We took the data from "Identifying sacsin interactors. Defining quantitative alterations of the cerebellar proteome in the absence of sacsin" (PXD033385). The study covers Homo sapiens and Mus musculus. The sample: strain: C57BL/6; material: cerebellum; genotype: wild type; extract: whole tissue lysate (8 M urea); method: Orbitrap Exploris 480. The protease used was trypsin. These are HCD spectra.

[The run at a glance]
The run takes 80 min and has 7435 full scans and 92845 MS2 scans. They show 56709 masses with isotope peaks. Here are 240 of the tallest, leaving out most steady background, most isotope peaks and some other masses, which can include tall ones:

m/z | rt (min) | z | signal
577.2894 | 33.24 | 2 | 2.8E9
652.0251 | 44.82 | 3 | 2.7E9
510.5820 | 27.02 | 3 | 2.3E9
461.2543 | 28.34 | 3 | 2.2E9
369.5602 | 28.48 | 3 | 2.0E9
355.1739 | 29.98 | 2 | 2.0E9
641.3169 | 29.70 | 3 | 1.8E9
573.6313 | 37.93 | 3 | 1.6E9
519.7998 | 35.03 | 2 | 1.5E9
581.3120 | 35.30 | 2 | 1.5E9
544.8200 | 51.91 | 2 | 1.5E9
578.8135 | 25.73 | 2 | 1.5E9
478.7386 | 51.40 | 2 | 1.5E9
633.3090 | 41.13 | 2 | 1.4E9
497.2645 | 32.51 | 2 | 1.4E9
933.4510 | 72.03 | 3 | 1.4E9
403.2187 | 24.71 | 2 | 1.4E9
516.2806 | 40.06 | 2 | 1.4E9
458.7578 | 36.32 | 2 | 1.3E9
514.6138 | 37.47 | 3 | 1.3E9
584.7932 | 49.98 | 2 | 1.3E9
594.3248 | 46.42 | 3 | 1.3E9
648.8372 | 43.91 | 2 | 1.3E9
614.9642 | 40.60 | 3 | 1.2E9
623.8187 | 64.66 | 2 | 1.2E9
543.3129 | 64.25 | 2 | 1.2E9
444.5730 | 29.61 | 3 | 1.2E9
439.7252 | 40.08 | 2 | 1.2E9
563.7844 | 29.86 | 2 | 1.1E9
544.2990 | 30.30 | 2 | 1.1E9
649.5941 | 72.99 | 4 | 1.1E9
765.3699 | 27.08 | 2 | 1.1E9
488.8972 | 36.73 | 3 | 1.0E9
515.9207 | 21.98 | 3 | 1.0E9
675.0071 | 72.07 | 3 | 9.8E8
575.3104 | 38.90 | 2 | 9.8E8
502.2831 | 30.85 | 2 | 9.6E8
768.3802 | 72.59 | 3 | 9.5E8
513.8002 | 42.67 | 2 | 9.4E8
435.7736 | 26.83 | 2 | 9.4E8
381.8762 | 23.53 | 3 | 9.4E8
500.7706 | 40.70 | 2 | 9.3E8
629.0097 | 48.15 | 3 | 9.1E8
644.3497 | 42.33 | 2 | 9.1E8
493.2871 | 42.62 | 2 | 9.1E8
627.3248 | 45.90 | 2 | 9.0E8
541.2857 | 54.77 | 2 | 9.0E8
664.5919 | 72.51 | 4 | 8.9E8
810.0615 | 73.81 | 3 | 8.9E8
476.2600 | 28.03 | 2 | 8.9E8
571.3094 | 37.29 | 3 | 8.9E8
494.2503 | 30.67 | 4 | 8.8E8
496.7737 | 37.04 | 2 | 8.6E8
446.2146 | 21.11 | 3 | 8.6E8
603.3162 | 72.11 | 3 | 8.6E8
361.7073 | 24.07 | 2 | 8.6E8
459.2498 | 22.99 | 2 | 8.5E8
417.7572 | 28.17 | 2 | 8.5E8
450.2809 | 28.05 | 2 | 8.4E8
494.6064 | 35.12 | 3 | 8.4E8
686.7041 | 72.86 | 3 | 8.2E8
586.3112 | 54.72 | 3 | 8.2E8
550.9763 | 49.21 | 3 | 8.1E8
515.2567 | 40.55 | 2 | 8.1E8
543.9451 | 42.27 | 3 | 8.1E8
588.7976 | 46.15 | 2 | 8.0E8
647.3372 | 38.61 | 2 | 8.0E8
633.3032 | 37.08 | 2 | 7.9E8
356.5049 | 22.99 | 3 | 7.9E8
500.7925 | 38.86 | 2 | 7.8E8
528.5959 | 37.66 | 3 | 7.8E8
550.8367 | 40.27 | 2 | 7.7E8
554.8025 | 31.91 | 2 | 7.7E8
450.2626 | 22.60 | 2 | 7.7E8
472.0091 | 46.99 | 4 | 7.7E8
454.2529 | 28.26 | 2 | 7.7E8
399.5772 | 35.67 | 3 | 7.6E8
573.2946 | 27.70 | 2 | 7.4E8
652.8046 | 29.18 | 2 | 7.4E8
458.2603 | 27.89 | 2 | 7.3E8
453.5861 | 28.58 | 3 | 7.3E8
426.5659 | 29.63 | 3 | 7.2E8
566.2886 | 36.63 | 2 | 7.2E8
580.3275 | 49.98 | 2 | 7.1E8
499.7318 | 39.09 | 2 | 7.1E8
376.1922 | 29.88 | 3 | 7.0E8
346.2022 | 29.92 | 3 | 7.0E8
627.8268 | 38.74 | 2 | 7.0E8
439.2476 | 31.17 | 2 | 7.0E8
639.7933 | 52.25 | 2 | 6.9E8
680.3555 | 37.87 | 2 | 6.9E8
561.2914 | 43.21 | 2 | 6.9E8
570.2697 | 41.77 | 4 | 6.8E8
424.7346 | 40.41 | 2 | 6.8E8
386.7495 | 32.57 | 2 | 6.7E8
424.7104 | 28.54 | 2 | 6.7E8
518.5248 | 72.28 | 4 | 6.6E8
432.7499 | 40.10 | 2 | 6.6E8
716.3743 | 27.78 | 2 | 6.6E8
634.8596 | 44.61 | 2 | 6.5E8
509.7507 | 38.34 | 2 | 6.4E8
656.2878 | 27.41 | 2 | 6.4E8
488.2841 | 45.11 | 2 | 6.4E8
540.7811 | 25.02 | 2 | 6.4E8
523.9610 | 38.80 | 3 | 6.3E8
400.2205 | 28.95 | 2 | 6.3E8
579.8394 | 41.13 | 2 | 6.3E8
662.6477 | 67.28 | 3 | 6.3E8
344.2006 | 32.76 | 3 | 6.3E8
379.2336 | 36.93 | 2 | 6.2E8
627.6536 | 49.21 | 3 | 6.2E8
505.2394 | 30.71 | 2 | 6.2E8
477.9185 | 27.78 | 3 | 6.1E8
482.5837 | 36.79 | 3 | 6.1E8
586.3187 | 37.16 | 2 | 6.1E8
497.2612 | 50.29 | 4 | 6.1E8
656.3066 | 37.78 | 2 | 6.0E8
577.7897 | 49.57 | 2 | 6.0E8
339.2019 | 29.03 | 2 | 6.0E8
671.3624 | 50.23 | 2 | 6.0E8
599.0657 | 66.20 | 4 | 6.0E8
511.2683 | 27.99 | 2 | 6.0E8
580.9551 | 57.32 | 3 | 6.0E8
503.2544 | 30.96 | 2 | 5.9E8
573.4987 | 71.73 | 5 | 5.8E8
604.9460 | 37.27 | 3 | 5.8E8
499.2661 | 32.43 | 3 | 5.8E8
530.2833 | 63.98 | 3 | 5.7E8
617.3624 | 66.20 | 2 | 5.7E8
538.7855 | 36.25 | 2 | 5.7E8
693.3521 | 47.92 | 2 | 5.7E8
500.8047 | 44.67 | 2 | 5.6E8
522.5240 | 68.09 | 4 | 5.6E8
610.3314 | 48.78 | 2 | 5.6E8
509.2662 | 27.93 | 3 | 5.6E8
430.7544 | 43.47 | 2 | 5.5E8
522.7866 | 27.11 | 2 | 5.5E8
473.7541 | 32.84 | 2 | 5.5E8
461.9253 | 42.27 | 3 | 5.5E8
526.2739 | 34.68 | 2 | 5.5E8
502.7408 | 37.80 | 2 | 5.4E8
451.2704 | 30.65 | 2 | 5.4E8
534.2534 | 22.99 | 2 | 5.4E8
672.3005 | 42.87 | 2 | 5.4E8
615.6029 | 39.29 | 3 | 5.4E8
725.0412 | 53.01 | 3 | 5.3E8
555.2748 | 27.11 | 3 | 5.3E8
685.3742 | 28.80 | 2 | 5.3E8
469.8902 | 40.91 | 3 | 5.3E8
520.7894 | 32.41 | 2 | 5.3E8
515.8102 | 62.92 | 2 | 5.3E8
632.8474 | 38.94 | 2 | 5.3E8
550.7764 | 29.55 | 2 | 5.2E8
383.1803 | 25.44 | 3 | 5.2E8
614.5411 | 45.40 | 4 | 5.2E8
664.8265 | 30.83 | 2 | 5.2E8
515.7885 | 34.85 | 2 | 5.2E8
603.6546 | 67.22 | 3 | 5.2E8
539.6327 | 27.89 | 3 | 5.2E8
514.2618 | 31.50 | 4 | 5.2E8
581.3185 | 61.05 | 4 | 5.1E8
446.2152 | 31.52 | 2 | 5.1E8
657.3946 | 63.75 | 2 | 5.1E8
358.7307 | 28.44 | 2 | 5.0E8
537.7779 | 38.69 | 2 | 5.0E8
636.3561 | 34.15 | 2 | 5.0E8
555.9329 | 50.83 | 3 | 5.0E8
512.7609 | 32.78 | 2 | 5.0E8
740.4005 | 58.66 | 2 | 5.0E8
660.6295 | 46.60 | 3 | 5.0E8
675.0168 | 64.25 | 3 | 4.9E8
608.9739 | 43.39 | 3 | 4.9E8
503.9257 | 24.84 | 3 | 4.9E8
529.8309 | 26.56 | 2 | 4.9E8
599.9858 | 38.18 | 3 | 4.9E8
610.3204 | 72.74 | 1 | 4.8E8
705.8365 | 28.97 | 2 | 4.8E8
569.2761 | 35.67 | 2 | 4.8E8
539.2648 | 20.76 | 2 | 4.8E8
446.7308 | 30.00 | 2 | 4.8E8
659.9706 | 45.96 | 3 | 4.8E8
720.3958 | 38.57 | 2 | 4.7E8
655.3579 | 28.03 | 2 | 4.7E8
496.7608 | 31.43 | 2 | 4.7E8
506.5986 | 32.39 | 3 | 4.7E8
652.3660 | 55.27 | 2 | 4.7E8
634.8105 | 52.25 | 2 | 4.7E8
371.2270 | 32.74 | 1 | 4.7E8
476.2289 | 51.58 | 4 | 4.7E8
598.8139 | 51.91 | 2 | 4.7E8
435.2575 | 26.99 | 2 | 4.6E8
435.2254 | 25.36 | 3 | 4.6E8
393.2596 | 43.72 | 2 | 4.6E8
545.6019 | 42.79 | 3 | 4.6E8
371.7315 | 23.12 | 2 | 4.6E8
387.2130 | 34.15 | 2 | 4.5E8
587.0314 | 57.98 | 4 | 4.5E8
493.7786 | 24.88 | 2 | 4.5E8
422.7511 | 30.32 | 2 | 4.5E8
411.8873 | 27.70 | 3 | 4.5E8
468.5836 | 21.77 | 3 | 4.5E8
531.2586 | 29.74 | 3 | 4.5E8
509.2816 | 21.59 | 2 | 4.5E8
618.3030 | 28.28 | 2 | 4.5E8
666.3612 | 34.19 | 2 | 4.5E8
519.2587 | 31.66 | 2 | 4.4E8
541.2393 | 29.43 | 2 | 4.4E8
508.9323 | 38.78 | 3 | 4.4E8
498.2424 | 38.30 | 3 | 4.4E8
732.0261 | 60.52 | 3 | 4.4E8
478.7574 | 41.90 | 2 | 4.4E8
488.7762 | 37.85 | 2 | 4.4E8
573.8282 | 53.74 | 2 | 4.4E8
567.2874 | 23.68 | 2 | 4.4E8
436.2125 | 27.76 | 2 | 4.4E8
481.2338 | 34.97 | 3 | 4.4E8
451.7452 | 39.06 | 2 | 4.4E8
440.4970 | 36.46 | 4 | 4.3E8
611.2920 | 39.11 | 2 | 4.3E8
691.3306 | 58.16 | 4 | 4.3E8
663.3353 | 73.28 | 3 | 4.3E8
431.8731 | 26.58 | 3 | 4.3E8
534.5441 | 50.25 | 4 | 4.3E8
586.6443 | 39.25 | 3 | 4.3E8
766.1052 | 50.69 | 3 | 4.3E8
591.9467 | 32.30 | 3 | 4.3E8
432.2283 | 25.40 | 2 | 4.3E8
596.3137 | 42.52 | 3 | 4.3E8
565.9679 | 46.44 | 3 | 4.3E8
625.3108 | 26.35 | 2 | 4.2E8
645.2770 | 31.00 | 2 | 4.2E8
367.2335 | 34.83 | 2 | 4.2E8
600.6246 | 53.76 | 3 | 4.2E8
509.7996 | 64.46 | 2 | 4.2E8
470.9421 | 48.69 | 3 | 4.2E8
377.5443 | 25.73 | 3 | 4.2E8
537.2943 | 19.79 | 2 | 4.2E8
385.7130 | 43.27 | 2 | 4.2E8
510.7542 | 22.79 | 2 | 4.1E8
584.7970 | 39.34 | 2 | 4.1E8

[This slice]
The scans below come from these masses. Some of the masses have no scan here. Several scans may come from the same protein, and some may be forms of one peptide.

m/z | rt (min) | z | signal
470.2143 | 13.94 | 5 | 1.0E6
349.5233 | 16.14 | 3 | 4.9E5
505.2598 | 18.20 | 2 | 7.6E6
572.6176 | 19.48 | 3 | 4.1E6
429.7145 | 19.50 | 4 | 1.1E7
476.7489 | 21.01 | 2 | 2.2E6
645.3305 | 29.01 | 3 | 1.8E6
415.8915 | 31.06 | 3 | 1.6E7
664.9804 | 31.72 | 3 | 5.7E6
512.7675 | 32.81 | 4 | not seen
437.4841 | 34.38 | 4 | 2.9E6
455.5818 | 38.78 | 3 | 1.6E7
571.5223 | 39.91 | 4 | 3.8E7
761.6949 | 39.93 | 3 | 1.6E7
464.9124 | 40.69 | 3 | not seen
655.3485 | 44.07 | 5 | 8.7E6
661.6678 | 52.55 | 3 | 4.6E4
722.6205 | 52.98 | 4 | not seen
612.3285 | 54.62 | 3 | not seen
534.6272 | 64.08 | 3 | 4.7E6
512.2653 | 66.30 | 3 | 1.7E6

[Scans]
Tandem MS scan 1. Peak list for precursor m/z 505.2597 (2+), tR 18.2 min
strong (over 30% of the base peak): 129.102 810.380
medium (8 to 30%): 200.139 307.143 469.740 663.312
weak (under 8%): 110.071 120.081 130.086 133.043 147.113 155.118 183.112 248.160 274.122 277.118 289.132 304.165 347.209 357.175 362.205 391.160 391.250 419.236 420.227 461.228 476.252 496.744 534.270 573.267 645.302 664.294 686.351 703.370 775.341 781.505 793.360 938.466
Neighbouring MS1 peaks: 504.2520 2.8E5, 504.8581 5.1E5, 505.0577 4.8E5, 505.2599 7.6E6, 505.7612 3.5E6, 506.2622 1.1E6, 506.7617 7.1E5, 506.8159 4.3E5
Matched peaks: 147.113 [y1]; 307.143 [y2]; 420.227 [y3]; 534.270 [y4]; 663.312 [y5]; 810.380 [y6]; 938.466 [y7]; 469.740 [y7 2+]; 200.139 [b2]; 347.209 [b3]; 476.252 [b4]; 703.370 [b6]; 129.102 [y1-H2O]; 130.086 [y1-NH3]; 289.132 [y2-H2O]; 645.302 [y5-H2O]; 793.360 [y6-NH3]; 461.228 [y7-NH3 2+]; 183.112 [b2-NH3]; 573.267 [b5-NH3]; 686.351 [b6-NH3]; 496.744 [parent-NH3 2+]; 274.122 [int LC[Carbamidomethyl]]; 277.118 [int FE]; 357.175 [int ENL]; 391.160 [int FEN]; 120.081 [imm. F]; 133.043 [imm. C(cam)]
Proposed peptides:
#1 AKFENLC[Carbamidomethyl]K [high, 99%]

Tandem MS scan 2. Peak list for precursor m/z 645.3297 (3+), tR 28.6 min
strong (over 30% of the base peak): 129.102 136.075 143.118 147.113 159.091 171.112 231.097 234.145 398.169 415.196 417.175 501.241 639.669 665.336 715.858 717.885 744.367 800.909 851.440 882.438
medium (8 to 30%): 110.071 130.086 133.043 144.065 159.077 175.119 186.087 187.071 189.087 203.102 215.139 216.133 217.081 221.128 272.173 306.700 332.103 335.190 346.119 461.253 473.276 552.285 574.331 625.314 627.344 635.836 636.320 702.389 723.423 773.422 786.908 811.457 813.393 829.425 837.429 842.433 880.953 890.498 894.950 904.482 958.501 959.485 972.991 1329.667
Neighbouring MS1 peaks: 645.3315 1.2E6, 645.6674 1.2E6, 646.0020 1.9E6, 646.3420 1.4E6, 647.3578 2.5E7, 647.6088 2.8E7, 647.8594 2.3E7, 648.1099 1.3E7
Matched peaks: 175.119 [y1]; 473.276 [y4]; 723.423 [y6]; 552.285 [y9 2+]; 1329.667 [y11]; 665.336 [y11 2+]; 715.858 [y12 2+]; 800.909 [y14 2+]; 882.438 [y15 2+]; 171.112 [b2]; 702.389 [b7]; 143.118 [a2]; 110.071 [imm. H]; 136.075 [imm. Y]
Proposed peptides:
#1 VAYGITPENEHHLVAQR [fairly high, 90%]

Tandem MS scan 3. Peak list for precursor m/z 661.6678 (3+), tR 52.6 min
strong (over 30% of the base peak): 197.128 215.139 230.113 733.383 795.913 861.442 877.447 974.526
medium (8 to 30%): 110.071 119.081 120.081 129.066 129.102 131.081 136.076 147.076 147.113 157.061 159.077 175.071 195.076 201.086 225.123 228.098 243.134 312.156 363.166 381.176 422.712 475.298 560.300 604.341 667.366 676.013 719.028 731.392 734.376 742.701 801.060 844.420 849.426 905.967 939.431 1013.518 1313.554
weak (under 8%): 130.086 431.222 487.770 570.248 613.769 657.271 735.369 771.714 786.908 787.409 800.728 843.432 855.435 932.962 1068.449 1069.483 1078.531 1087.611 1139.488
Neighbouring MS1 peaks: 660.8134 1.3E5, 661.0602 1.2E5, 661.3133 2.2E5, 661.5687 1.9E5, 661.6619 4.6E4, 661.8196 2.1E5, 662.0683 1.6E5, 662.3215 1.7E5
Matched peaks: 560.300 [y9 2+]; 667.366 [y11 2+]; 731.392 [y12 2+]; 795.913 [y13 2+]; 877.447 [y14 2+]; 230.113 [b2]; 786.908 [y13-H2O 2+]; 787.409 [y13-NH3 2+]; 932.962 [y15-NH3 2+]; 136.076 [imm. Y]
Proposed peptides:
#1 TQYEQTLAELNRYTPR [fairly high, 90%]

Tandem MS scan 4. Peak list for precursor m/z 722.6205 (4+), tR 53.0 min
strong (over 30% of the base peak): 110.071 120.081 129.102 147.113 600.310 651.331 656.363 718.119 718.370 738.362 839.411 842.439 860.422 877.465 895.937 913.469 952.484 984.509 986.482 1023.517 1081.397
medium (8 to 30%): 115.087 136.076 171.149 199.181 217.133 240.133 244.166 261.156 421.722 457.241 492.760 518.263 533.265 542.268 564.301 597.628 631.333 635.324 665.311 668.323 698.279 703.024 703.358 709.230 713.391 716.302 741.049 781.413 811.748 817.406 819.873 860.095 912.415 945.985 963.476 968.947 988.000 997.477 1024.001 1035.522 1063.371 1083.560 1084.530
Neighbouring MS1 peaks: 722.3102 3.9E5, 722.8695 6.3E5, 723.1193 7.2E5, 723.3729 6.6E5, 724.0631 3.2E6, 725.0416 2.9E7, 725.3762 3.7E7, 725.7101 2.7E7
Matched peaks: 147.113 [y1]; 668.323 [y5]; 781.413 [y6]; 997.477 [y8]; 860.422 [y14 2+]; 895.937 [y15 2+]; 597.628 [y15 3+]; 952.484 [y16 2+]; 635.324 [y16 3+]; 988.000 [y17 2+]; 1023.517 [y18 2+]; 600.310 [b5]; 713.391 [b6]; 842.439 [b7]; 421.722 [b7 2+]; 913.469 [b8]; 457.241 [b8 2+]; 984.509 [b9]; 492.760 [b9 2+]; 877.465 [b16 2+]; 945.985 [b17 2+]; 703.024 [b19 3+]; 817.406 [b22 3+]; 860.095 [b23 3+]; 129.102 [y1-H2O]; 718.119 [parent-H2O 4+]; 718.370 [parent-NH3 4+]; 110.071 [imm. H]; 136.076 [imm. Y]; 703.358 [b19 3+ M+1]
Proposed peptides:
#1 SRVQELEAALATARQEHSELTEQYK [high, 99%]

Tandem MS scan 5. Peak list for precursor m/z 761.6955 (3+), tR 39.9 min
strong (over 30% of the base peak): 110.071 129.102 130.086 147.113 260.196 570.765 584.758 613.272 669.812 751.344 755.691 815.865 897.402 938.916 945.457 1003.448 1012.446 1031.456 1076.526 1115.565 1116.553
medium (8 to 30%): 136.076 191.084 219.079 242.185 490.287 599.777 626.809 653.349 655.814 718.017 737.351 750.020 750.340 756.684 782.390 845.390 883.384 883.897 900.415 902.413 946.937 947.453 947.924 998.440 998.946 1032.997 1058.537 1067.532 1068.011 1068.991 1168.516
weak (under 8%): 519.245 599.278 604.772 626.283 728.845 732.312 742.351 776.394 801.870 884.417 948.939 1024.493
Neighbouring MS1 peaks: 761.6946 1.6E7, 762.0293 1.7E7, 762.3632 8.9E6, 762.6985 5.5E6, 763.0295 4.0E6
Matched peaks: 147.113 [y1]; 260.196 [y2]; 490.287 [y4]; 653.349 [y5]; 782.390 [y6]; 945.457 [y7]; 1058.537 [y8]; 1115.565 [y9]; 626.809 [y10 2+]; 776.394 [y13 2+]; 1032.997 [y18 2+]; 1076.526 [y19 2+]; 718.017 [y19 3+]; 219.079 [b2]; 732.312 [b7]; 845.390 [b8]; 902.413 [b9]; 1031.456 [b10]; 1168.516 [b11]; 584.758 [b11 2+]; 613.272 [b12 2+]; 669.812 [b13 2+]; 751.344 [b14 2+]; 815.865 [b15 2+]; 897.402 [b16 2+]; 947.924 [b17 2+]; 1012.446 [b18 2+]; 1068.991 [b19 2+]; 129.102 [y1-H2O]; 130.086 [y1-NH3]; 242.185 [y2-H2O]; 1024.493 [y18-NH3 2+]; 1068.011 [y19-NH3 2+]; 884.417 [b9-H2O]; 742.351 [b14-H2O 2+]; 938.916 [b17-H2O 2+]; 1003.448 [b18-H2O 2+]; 191.084 [a2]; 755.691 [parent-H2O 3+]; 110.071 [imm. H]; 136.076 [imm. Y]
Proposed peptides:
#1 MSGNGRELGEHGLYEYTELK [high, 99%]

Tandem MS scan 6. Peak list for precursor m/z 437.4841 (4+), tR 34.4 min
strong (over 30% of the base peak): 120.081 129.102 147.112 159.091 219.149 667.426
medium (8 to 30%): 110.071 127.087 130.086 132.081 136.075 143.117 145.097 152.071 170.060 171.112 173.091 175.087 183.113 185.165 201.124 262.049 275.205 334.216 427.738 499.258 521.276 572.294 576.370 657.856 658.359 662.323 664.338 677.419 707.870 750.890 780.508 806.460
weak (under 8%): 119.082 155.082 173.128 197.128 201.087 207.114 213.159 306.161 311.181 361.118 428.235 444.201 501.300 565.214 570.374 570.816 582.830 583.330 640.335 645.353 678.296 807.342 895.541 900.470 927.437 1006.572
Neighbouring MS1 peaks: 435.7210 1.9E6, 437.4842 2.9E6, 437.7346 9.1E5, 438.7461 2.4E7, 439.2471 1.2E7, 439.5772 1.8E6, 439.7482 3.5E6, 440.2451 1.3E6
Matched peaks: 147.112 [y1]; 275.205 [y2]; 576.370 [y5]; 677.419 [y6]; 806.460 [y7]; 1006.572 [y9]; 657.856 [y12 2+]; 750.890 [y13 2+]; 129.102 [y1-H2O]; 130.086 [y1-NH3]; 219.149 [a2]; 110.071 [imm. H]; 120.081 [imm. F]; 159.091 [imm. W]; 658.359 [y12 2+ M+1]
Proposed peptides:
#1 VFWGNHSLETSTIKK [high, 99%]

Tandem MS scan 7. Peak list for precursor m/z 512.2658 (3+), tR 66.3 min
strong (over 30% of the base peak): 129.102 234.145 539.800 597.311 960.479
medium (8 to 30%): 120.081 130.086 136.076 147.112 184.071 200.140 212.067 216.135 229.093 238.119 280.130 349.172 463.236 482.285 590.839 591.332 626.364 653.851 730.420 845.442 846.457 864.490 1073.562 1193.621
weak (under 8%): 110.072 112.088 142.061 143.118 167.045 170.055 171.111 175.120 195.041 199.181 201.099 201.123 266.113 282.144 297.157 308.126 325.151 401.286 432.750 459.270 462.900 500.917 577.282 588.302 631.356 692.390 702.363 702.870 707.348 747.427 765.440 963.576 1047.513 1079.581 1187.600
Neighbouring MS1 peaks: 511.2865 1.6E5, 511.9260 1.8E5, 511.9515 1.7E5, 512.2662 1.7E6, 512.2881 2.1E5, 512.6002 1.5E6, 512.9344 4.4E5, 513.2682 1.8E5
Matched peaks: 147.112 [y1]; 234.145 [y2]; 349.172 [y3]; 864.490 [y7]; 432.750 [y7 2+]; 963.576 [y8]; 482.285 [y8 2+]; 539.800 [y9 2+]; 1193.621 [y10]; 597.311 [y10 2+]; 653.851 [y11 2+]; 229.093 [b2]; 129.102 [y1-H2O]; 130.086 [y1-NH3]; 216.135 [y2-H2O]; 588.302 [y10-H2O 2+]; 702.363 [y12-NH3 2+]; 212.067 [b2-NH3]; 325.151 [b3-NH3]; 201.099 [a2]; 112.088 [imm. R-NH3]; 120.081 [imm. F]; 702.870 [y12-NH3 2+ M+1]
Proposed peptides:
#1 NNIDDVVRFLDSK [high, 99%]

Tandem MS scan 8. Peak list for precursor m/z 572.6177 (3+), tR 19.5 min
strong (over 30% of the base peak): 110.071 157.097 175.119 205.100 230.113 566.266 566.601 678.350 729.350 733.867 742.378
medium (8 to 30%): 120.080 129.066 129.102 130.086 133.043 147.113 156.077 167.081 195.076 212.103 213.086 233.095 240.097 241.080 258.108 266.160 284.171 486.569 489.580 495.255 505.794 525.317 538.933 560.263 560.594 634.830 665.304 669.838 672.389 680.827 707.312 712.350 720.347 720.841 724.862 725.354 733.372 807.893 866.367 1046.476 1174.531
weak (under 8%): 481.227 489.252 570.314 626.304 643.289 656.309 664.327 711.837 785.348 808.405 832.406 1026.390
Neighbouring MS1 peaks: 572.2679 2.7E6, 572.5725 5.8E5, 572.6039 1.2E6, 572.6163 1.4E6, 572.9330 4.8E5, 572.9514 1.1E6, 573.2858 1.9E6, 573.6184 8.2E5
Matched peaks: 175.119 [y1]; 505.794 [y7 2+]; 570.314 [y8 2+]; 634.830 [y9 2+]; 678.350 [y10 2+]; 742.378 [y11 2+]; 495.255 [y11 3+]; 807.893 [y12 2+]; 538.933 [y12 3+]; 233.095 [b2]; 669.838 [y10-NH3 2+]; 733.372 [y11-H2O 2+]; 733.867 [y11-NH3 2+]; 205.100 [a2]; 110.071 [imm. H]
Proposed peptides:
#1 TMQSEETRVWHRR [high, 99%]

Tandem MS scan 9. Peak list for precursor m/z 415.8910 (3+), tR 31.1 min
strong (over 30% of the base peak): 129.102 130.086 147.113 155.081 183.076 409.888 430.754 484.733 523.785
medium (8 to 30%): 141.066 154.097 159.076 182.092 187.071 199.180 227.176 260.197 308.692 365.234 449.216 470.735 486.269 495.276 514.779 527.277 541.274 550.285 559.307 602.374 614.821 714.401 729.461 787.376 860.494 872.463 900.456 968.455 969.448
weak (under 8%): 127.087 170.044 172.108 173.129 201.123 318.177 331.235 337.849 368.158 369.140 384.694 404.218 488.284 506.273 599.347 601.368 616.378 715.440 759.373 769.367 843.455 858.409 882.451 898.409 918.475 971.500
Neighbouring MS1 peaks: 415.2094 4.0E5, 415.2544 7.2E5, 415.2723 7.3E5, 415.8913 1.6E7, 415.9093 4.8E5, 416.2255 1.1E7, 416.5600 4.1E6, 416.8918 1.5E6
Matched peaks: 147.113 [y1]; 260.197 [y2]; 331.235 [y3]; 616.378 [y5]; 308.692 [y5 2+]; 729.461 [y6]; 365.234 [y6 2+]; 860.494 [y7]; 430.754 [y7 2+]; 495.276 [y8 2+]; 523.785 [y9 2+]; 559.307 [y10 2+]; 550.285 [b10 2+]; 129.102 [y1-H2O]; 130.086 [y1-NH3]; 599.347 [y5-NH3]; 486.269 [y8-H2O 2+]; 514.779 [y9-H2O 2+]; 182.092 [b2-H2O]; 183.076 [b2-NH3]; 368.158 [b4-H2O]; 369.140 [b4-NH3]; 769.367 [b7-NH3]; 384.694 [b7-H2O 2+]; 898.409 [b8-NH3]; 449.216 [b8-H2O 2+]; 968.455 [b9-H2O]; 969.448 [b9-NH3]; 484.733 [b9-H2O 2+]; 541.274 [b10-H2O 2+]; 172.108 [a2]; 409.888 [parent-H2O 3+]; 159.076 [int GE-CO]; 187.071 [int GE]
Proposed peptides:
#1 QAGEMIREALK [high, 99%]

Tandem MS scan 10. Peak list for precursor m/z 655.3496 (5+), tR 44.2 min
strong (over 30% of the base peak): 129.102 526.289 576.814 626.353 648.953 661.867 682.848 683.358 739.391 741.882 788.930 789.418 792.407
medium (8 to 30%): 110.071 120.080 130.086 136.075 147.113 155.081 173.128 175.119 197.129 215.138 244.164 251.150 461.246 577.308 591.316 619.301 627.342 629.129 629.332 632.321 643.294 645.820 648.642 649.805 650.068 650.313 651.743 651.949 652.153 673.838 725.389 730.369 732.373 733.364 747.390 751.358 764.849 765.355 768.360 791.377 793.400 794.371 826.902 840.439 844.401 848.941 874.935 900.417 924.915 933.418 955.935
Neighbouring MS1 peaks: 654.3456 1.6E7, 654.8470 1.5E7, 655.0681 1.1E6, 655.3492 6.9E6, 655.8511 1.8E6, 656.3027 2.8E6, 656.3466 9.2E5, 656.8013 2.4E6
Matched peaks: 175.119 [y1]; 526.289 [y9 2+]; 576.814 [y10 2+]; 626.353 [y11 2+]; 661.867 [y12 2+]; 741.882 [y13 2+]; 792.407 [y14 2+]; 848.941 [y15 2+]; 251.150 [b2]; 632.321 [b12 2+]; 682.848 [b13 2+]; 739.391 [b14 2+]; 788.930 [b15 2+]; 733.364 [y13-NH3 2+]; 840.439 [y15-NH3 2+]; 789.418 [b8-NH3]; 673.838 [b13-H2O 2+]; 651.743 [parent-H2O 5+]; 651.949 [parent-NH3 5+]; 197.129 [int TL-H2O]; 215.138 [int TL]; 110.071 [imm. H]; 652.153 [parent-NH3 5+ M+1]
Proposed peptides:
#1 IHASQAVVREGDTLVLTC[Carbamidomethyl]AVTGNPRPNQIR [fairly high, 90%]

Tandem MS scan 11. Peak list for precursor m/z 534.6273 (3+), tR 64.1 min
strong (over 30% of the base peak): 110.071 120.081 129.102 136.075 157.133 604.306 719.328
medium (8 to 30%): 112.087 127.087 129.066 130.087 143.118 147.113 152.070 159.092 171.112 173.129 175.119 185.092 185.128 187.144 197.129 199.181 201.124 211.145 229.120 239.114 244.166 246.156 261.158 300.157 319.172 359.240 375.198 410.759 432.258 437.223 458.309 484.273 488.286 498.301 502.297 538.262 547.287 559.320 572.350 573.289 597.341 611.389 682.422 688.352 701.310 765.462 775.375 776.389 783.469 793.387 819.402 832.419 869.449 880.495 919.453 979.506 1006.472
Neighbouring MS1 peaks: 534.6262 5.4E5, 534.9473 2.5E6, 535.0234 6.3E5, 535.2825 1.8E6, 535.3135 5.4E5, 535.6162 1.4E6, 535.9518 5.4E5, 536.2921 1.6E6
Matched peaks: 147.113 [y1]; 261.158 [y3]; 375.198 [y4]; 488.286 [y5]; 559.320 [y6]; 688.352 [y7]; 819.402 [y8]; 498.301 [b4]; 611.389 [b5]; 682.422 [b6]; 783.469 [b7]; 129.102 [y1-H2O]; 130.087 [y1-NH3]; 765.462 [b7-H2O]; 112.087 [imm. R-NH3]
Proposed peptides:
#1 DRLLLATMEALNGGK [high, 99%]
Further peaks fit a co-eluting peptide: LAVEALSSLDGDLSGR, 3+, precursor 534.95. Ions: 175.119 [y1]; 185.128 [b2]; 319.172 [y3]; 432.258 [y4]; 484.273 [b5]; 604.306 [y6]; 719.328 [y7]; 832.419 [y8]; 919.453 [y9]

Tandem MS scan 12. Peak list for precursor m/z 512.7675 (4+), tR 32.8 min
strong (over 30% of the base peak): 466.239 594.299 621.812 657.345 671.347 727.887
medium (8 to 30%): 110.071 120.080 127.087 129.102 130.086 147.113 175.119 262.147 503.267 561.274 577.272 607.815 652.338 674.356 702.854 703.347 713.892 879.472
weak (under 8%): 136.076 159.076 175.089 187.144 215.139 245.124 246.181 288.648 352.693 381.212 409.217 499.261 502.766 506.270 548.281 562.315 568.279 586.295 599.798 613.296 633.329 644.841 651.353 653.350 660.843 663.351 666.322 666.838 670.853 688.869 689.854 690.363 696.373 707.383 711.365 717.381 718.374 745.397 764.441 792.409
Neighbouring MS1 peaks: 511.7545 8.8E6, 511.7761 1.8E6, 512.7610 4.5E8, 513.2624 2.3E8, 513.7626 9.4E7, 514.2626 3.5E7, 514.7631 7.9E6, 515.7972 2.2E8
Matched peaks: 175.119 [y1]; 409.217 [y3]; 466.239 [y4]; 594.299 [y5]; 707.383 [y6]; 696.373 [y12 2+]; 499.261 [b4]; 586.295 [b5]; 621.812 [b11 2+]; 671.347 [b12 2+]; 727.887 [b13 2+]; 245.124 [y2-NH3]; 577.272 [y5-NH3]; 288.648 [y5-H2O 2+]; 690.363 [y6-NH3]; 652.338 [y11-NH3 2+]; 568.279 [b5-H2O]; 548.281 [b10-H2O 2+]; 613.296 [b11-NH3 2+]; 159.076 [int SA]; 120.080 [imm. F]
Proposed peptides:
#1 NRVESAAQRTEVLQGFSR [fairly high, 90%]

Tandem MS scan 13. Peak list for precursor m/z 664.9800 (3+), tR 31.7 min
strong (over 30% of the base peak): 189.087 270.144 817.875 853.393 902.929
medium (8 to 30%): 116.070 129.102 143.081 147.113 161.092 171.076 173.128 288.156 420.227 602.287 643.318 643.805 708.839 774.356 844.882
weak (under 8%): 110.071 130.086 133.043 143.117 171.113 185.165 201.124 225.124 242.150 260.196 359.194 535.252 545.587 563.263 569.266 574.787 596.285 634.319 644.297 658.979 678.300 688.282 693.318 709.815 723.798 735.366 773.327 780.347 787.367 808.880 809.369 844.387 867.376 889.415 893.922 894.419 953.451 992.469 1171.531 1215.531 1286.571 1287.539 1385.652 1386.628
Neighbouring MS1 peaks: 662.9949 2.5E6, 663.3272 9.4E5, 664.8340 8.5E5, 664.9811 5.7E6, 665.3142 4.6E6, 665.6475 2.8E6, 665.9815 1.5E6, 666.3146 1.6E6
Matched peaks: 147.113 [y1]; 260.196 [y2]; 420.227 [y3]; 535.252 [y4]; 634.319 [y5]; 735.366 [y6]; 992.469 [y8]; 574.787 [y9 2+]; 643.318 [y10 2+]; 708.839 [y11 2+]; 774.356 [y12 2+]; 817.875 [y13 2+]; 853.393 [y14 2+]; 569.266 [y14 3+]; 902.929 [y15 2+]; 602.287 [y15 3+]; 953.451 [y16 2+]; 189.087 [b2]; 288.156 [b3]; 359.194 [b4]; 867.376 [b15 2+]; 129.102 [y1-H2O]; 130.086 [y1-NH3]; 809.369 [y13-NH3 2+]; 844.387 [y14-H2O 2+]; 844.882 [y14-NH3 2+]; 893.922 [y15-H2O 2+]; 894.419 [y15-NH3 2+]; 171.076 [b2-H2O]; 270.144 [b3-H2O]; 161.092 [a2]; 658.979 [parent-H2O 3+]; 143.117 [int VA-CO]; 171.113 [int VA]; 173.128 [int TV-CO]; 201.124 [int TV]; 110.071 [imm. H]; 133.043 [imm. C(cam)]
Proposed peptides:
#1 STVASMMHRQETVDC[Carbamidomethyl]LK [high, 99%]

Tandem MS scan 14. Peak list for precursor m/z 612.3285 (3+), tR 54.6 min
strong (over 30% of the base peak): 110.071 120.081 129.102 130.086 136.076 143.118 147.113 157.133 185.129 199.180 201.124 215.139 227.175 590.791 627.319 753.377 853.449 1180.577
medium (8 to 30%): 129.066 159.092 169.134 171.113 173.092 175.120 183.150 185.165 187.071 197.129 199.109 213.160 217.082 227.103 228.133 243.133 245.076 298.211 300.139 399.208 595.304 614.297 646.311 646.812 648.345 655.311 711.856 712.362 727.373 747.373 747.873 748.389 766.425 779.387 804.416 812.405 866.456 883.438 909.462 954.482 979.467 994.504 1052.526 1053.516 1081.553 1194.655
Matched peaks: 147.113 [y1]; 766.425 [y7]; 853.449 [y8]; 1081.553 [y10]; 1194.655 [y11]; 748.389 [y14 2+]; 243.133 [b2]; 129.102 [y1-H2O]; 130.086 [y1-NH3]; 215.139 [a2]; 110.071 [imm. H]
Proposed peptides:
#1 EIPMAVLDISSAQHPVK [fairly high, 90%]

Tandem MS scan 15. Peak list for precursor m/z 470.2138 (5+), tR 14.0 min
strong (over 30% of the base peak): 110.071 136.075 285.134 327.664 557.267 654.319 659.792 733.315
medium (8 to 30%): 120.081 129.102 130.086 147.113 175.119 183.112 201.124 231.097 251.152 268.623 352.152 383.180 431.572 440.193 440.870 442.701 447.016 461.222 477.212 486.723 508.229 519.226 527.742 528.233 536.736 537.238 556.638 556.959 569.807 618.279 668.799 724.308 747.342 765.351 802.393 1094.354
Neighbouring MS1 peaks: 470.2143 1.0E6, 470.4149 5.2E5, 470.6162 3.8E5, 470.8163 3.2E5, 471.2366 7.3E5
Matched peaks: 147.113 [y1]; 557.267 [y5]; 654.319 [y6]; 327.664 [y6 2+]; 285.134 [b2]; 268.623 [b4 2+]; 747.342 [b6]; 442.701 [b7 2+]; 536.736 [b9 2+]; 618.279 [b10 2+]; 668.799 [b11 2+]; 733.315 [b12 2+]; 129.102 [y1-H2O]; 130.086 [y1-NH3]; 765.351 [y7-H2O]; 383.180 [y7-H2O 2+]; 477.212 [b8-H2O 2+]; 527.742 [b9-H2O 2+]; 528.233 [b9-NH3 2+]; 659.792 [b11-H2O 2+]; 724.308 [b12-H2O 2+]; 231.097 [int TE]; 352.152 [int STY]; 537.238 [int PNHST]; 110.071 [imm. H]; 120.081 [imm. F]; 136.075 [imm. Y]
Proposed peptides:
#1 FHNHPNHSTYTEVEPSGHEK [high, 99%]

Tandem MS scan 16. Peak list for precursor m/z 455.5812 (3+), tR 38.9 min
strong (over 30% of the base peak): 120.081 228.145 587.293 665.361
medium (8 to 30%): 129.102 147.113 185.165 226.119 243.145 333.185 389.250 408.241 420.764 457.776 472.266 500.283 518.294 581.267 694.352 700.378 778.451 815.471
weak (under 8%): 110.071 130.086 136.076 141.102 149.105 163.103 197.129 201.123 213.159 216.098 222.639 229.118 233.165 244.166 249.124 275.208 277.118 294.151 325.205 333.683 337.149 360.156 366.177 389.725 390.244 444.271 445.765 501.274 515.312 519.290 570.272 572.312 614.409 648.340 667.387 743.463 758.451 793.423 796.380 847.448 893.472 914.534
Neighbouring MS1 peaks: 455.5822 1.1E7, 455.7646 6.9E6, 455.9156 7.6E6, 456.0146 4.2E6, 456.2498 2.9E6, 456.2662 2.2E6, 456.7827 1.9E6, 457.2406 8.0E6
Matched peaks: 147.113 [y1]; 275.208 [y2]; 389.250 [y3]; 518.294 [y4]; 665.361 [y5]; 333.185 [y5 2+]; 778.451 [y6]; 389.725 [y6 2+]; 893.472 [y7]; 228.145 [b2]; 163.103 [b3 2+]; 472.266 [b4]; 587.293 [b5]; 294.151 [b5 2+]; 700.378 [b6]; 847.448 [b7]; 129.102 [y1-H2O]; 130.086 [y1-NH3]; 500.283 [y4-H2O]; 648.340 [y5-NH3]; 570.272 [b5-NH3]; 444.271 [a4]; 201.123 [int DL-CO]; 229.118 [int DL]; 243.145 [int NK]; 249.124 [int FE-CO]; 277.118 [int FE]; 360.156 [int PFD]; 120.081 [imm. F]
Proposed peptides:
#1 RAPFDLFENKK [high, 99%]
Further peaks fit a co-eluting peptide: SQIHDIVLVGGSTRIPK, 4+, precursor 455.76. Ions: 216.098 [b2]; 244.166 [y2]; 581.267 [b5]; 694.352 [b6]; 758.451 [y7]; 793.423 [b7]; 815.471 [y8]

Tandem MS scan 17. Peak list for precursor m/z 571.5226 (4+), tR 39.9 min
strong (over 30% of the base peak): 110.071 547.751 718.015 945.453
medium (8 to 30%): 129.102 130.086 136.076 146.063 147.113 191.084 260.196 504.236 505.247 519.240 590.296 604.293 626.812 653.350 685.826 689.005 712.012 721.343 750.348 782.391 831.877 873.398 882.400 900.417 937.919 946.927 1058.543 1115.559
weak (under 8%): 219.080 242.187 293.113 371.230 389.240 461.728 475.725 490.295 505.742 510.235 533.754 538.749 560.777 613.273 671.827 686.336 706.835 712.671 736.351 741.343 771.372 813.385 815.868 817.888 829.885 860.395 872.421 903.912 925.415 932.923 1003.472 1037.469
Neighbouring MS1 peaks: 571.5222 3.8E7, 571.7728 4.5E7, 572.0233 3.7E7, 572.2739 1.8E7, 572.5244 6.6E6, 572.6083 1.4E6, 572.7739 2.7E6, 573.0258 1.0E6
The same neutral mass as scan 5, at another charge and at about the same time. Recurring here: scan 5's y2, y5, y6, y7, y8, y9, y10 2+ and y19 3+.
Matched peaks: 147.113 [y1]; 260.196 [y2]; 389.240 [y3]; 653.350 [y5]; 782.391 [y6]; 945.453 [y7]; 1058.543 [y8]; 1115.559 [y9]; 626.812 [y10 2+]; 689.005 [y18 3+]; 718.015 [y19 3+]; 219.080 [b2]; 613.273 [b12 2+]; 815.868 [b15 2+]; 129.102 [y1-H2O]; 130.086 [y1-NH3]; 242.187 [y2-H2O]; 371.230 [y3-H2O]; 191.084 [a2]; 293.113 [int YE]; 110.071 [imm. H]; 136.076 [imm. Y]
Proposed peptides:
#1 MSGNGRELGEHGLYEYTELK [high, 99%]

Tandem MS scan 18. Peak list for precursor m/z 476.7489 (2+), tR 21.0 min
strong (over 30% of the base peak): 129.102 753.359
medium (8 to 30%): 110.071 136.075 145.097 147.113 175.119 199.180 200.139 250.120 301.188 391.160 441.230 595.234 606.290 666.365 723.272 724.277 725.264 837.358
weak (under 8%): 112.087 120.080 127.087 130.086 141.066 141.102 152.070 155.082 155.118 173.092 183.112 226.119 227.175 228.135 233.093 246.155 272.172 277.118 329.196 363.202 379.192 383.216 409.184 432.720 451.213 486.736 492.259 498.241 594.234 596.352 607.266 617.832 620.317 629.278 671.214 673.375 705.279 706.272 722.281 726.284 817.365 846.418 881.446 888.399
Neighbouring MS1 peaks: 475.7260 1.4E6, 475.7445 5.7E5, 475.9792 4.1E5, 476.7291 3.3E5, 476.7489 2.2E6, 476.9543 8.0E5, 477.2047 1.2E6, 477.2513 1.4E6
Relative to scan 1, this peptide measures about 57.02 Da lighter. Shared peaks include that scan's b2 and y1. Shifted by that mass: that scan's y2 to 250.120, y3 to 363.202, y5 to 606.290, y6 to 753.359, y7 to 881.446.
Matched peaks: 147.113 [y1]; 250.120 [y2]; 363.202 [y3]; 606.290 [y5]; 753.359 [y6]; 881.446 [y7]; 441.230 [y7 2+]; 200.139 [b2]; 129.102 [y1-H2O]; 130.086 [y1-NH3]; 233.093 [y2-NH3]; 432.720 [y7-NH3 2+]; 183.112 [b2-NH3]; 329.196 [b3-H2O]; 391.160 [int FEN]; 120.080 [imm. F]
Proposed peptides:
#1 AKFENLCK [high, 99%]

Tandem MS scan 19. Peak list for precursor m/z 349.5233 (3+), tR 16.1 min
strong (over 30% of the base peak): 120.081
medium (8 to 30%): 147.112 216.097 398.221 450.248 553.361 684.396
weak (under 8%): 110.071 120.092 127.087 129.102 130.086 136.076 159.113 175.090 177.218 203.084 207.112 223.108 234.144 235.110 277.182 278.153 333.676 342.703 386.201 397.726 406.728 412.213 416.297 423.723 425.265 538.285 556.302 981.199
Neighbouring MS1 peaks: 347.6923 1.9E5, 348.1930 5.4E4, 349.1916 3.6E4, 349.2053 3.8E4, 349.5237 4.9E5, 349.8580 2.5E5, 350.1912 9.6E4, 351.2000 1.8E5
Matched peaks: 147.112 [y1]; 416.297 [y3]; 553.361 [y4]; 277.182 [y4 2+]; 684.396 [y5]; 342.703 [y5 2+]; 406.728 [y6 2+]; 450.248 [y7 2+]; 235.110 [b2]; 129.102 [y1-H2O]; 130.086 [y1-NH3]; 398.221 [y6-NH3 2+]; 207.112 [a2]; 216.097 [int SQ]; 110.071 [imm. H]; 120.081 [imm. F]
Proposed peptides:
#1 FSQMHLRK [high, 99%]

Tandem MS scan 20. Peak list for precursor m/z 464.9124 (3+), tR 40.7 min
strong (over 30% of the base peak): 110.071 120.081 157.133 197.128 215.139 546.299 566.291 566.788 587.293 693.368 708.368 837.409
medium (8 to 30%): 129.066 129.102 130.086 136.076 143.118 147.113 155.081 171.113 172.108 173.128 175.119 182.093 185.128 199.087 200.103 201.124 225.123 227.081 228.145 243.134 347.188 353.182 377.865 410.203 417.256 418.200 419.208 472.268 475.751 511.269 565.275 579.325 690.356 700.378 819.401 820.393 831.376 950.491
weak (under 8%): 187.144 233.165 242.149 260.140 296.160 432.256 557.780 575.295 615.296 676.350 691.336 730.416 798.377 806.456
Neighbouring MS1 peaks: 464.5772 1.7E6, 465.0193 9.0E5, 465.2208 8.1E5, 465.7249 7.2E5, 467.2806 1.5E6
Matched peaks: 147.113 [y1]; 417.256 [y3]; 546.299 [y4]; 693.368 [y5]; 347.188 [y5 2+]; 806.456 [y6]; 228.145 [b2]; 472.268 [b4]; 587.293 [b5]; 700.378 [b6]; 129.102 [y1-H2O]; 130.086 [y1-NH3]; 120.081 [imm. F]
Proposed peptides:
#1 RAPFDLFENRK [fairly high, 90%]

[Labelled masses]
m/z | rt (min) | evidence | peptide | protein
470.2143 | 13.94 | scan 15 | FHNHPNHSTYTEVEPSGHEK | Plxdc1
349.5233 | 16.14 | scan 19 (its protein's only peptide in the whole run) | FSQMHLRK | Dgkz (rests on one peptide)
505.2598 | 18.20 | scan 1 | AKFENLC[Carbamidomethyl]K | Hsp90ab1 (or a close relative)
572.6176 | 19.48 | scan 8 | TMQSEETRVWHRR | Camk2d
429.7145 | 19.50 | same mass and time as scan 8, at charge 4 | TMQSEETRVWHRR | Camk2d
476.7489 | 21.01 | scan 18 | AKFENLCK | Hsp90ab1 (or a close relative)
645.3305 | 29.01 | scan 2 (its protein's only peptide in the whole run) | VAYGITPENEHHLVAQR | Slc6a2 (rests on one peptide)
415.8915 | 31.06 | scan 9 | QAGEMIREALK | Impa1
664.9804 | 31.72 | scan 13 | STVASMMHRQETVDC[Carbamidomethyl]LK | Camk2d
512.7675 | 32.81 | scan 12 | NRVESAAQRTEVLQGFSR | Rap1gap
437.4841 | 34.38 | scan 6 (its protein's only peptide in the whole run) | VFWGNHSLETSTIKK | Rasal1 (rests on one peptide)
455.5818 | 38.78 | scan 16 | RAPFDLFENKK | Hsp90ab1 (or a close relative)
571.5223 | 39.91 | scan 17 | MSGNGRELGEHGLYEYTELK | Aldh1a1 (or a close relative)
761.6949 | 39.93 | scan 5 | MSGNGRELGEHGLYEYTELK | Aldh1a1 (or a close relative)
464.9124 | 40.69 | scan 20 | RAPFDLFENRK | Hsp90aa1
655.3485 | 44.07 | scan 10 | IHASQAVVREGDTLVLTC[Carbamidomethyl]AVTGNPRPNQIR | Cadm4
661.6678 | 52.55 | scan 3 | TQYEQTLAELNRYTPR | Pacsin3
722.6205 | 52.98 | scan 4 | SRVQELEAALATARQEHSELTEQYK | Calcoco1
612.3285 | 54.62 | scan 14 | EIPMAVLDISSAQHPVK | Plxdc1
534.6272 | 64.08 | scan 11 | DRLLLATMEALNGGK | Aldh1a1
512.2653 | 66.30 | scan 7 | NNIDDVVRFLDSK | Pten

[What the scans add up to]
- Scans 1, 16 and 18: 2 peptides of Heat shock protein HSP 90-beta (Hsp90ab1, P11499). These scans cover residues 338-348 and 558-565 of its 724 residues. Each could also come from a close relative.
- Scans 5, 11 and 17: 2 peptides of Aldehyde dehydrogenase 1A1 (Aldh1a1, P24549). These scans cover residues 99-113 and 471-490 of its 501 residues. 1 of the peptides could also come from a close relative.
- Scans 8 and 13: 2 peptides of Calcium/calmodulin-dependent protein kinase type II subunit delta (Camk2d, Q6PHZ2). These scans cover residues 276-292 and 446-458 of its 499 residues.
- Scans 14 and 15: 2 peptides of Plexin domain-containing protein 1 (Plxdc1, Q91ZV7). These scans cover residues 238-254 and 472-491 of its 500 residues.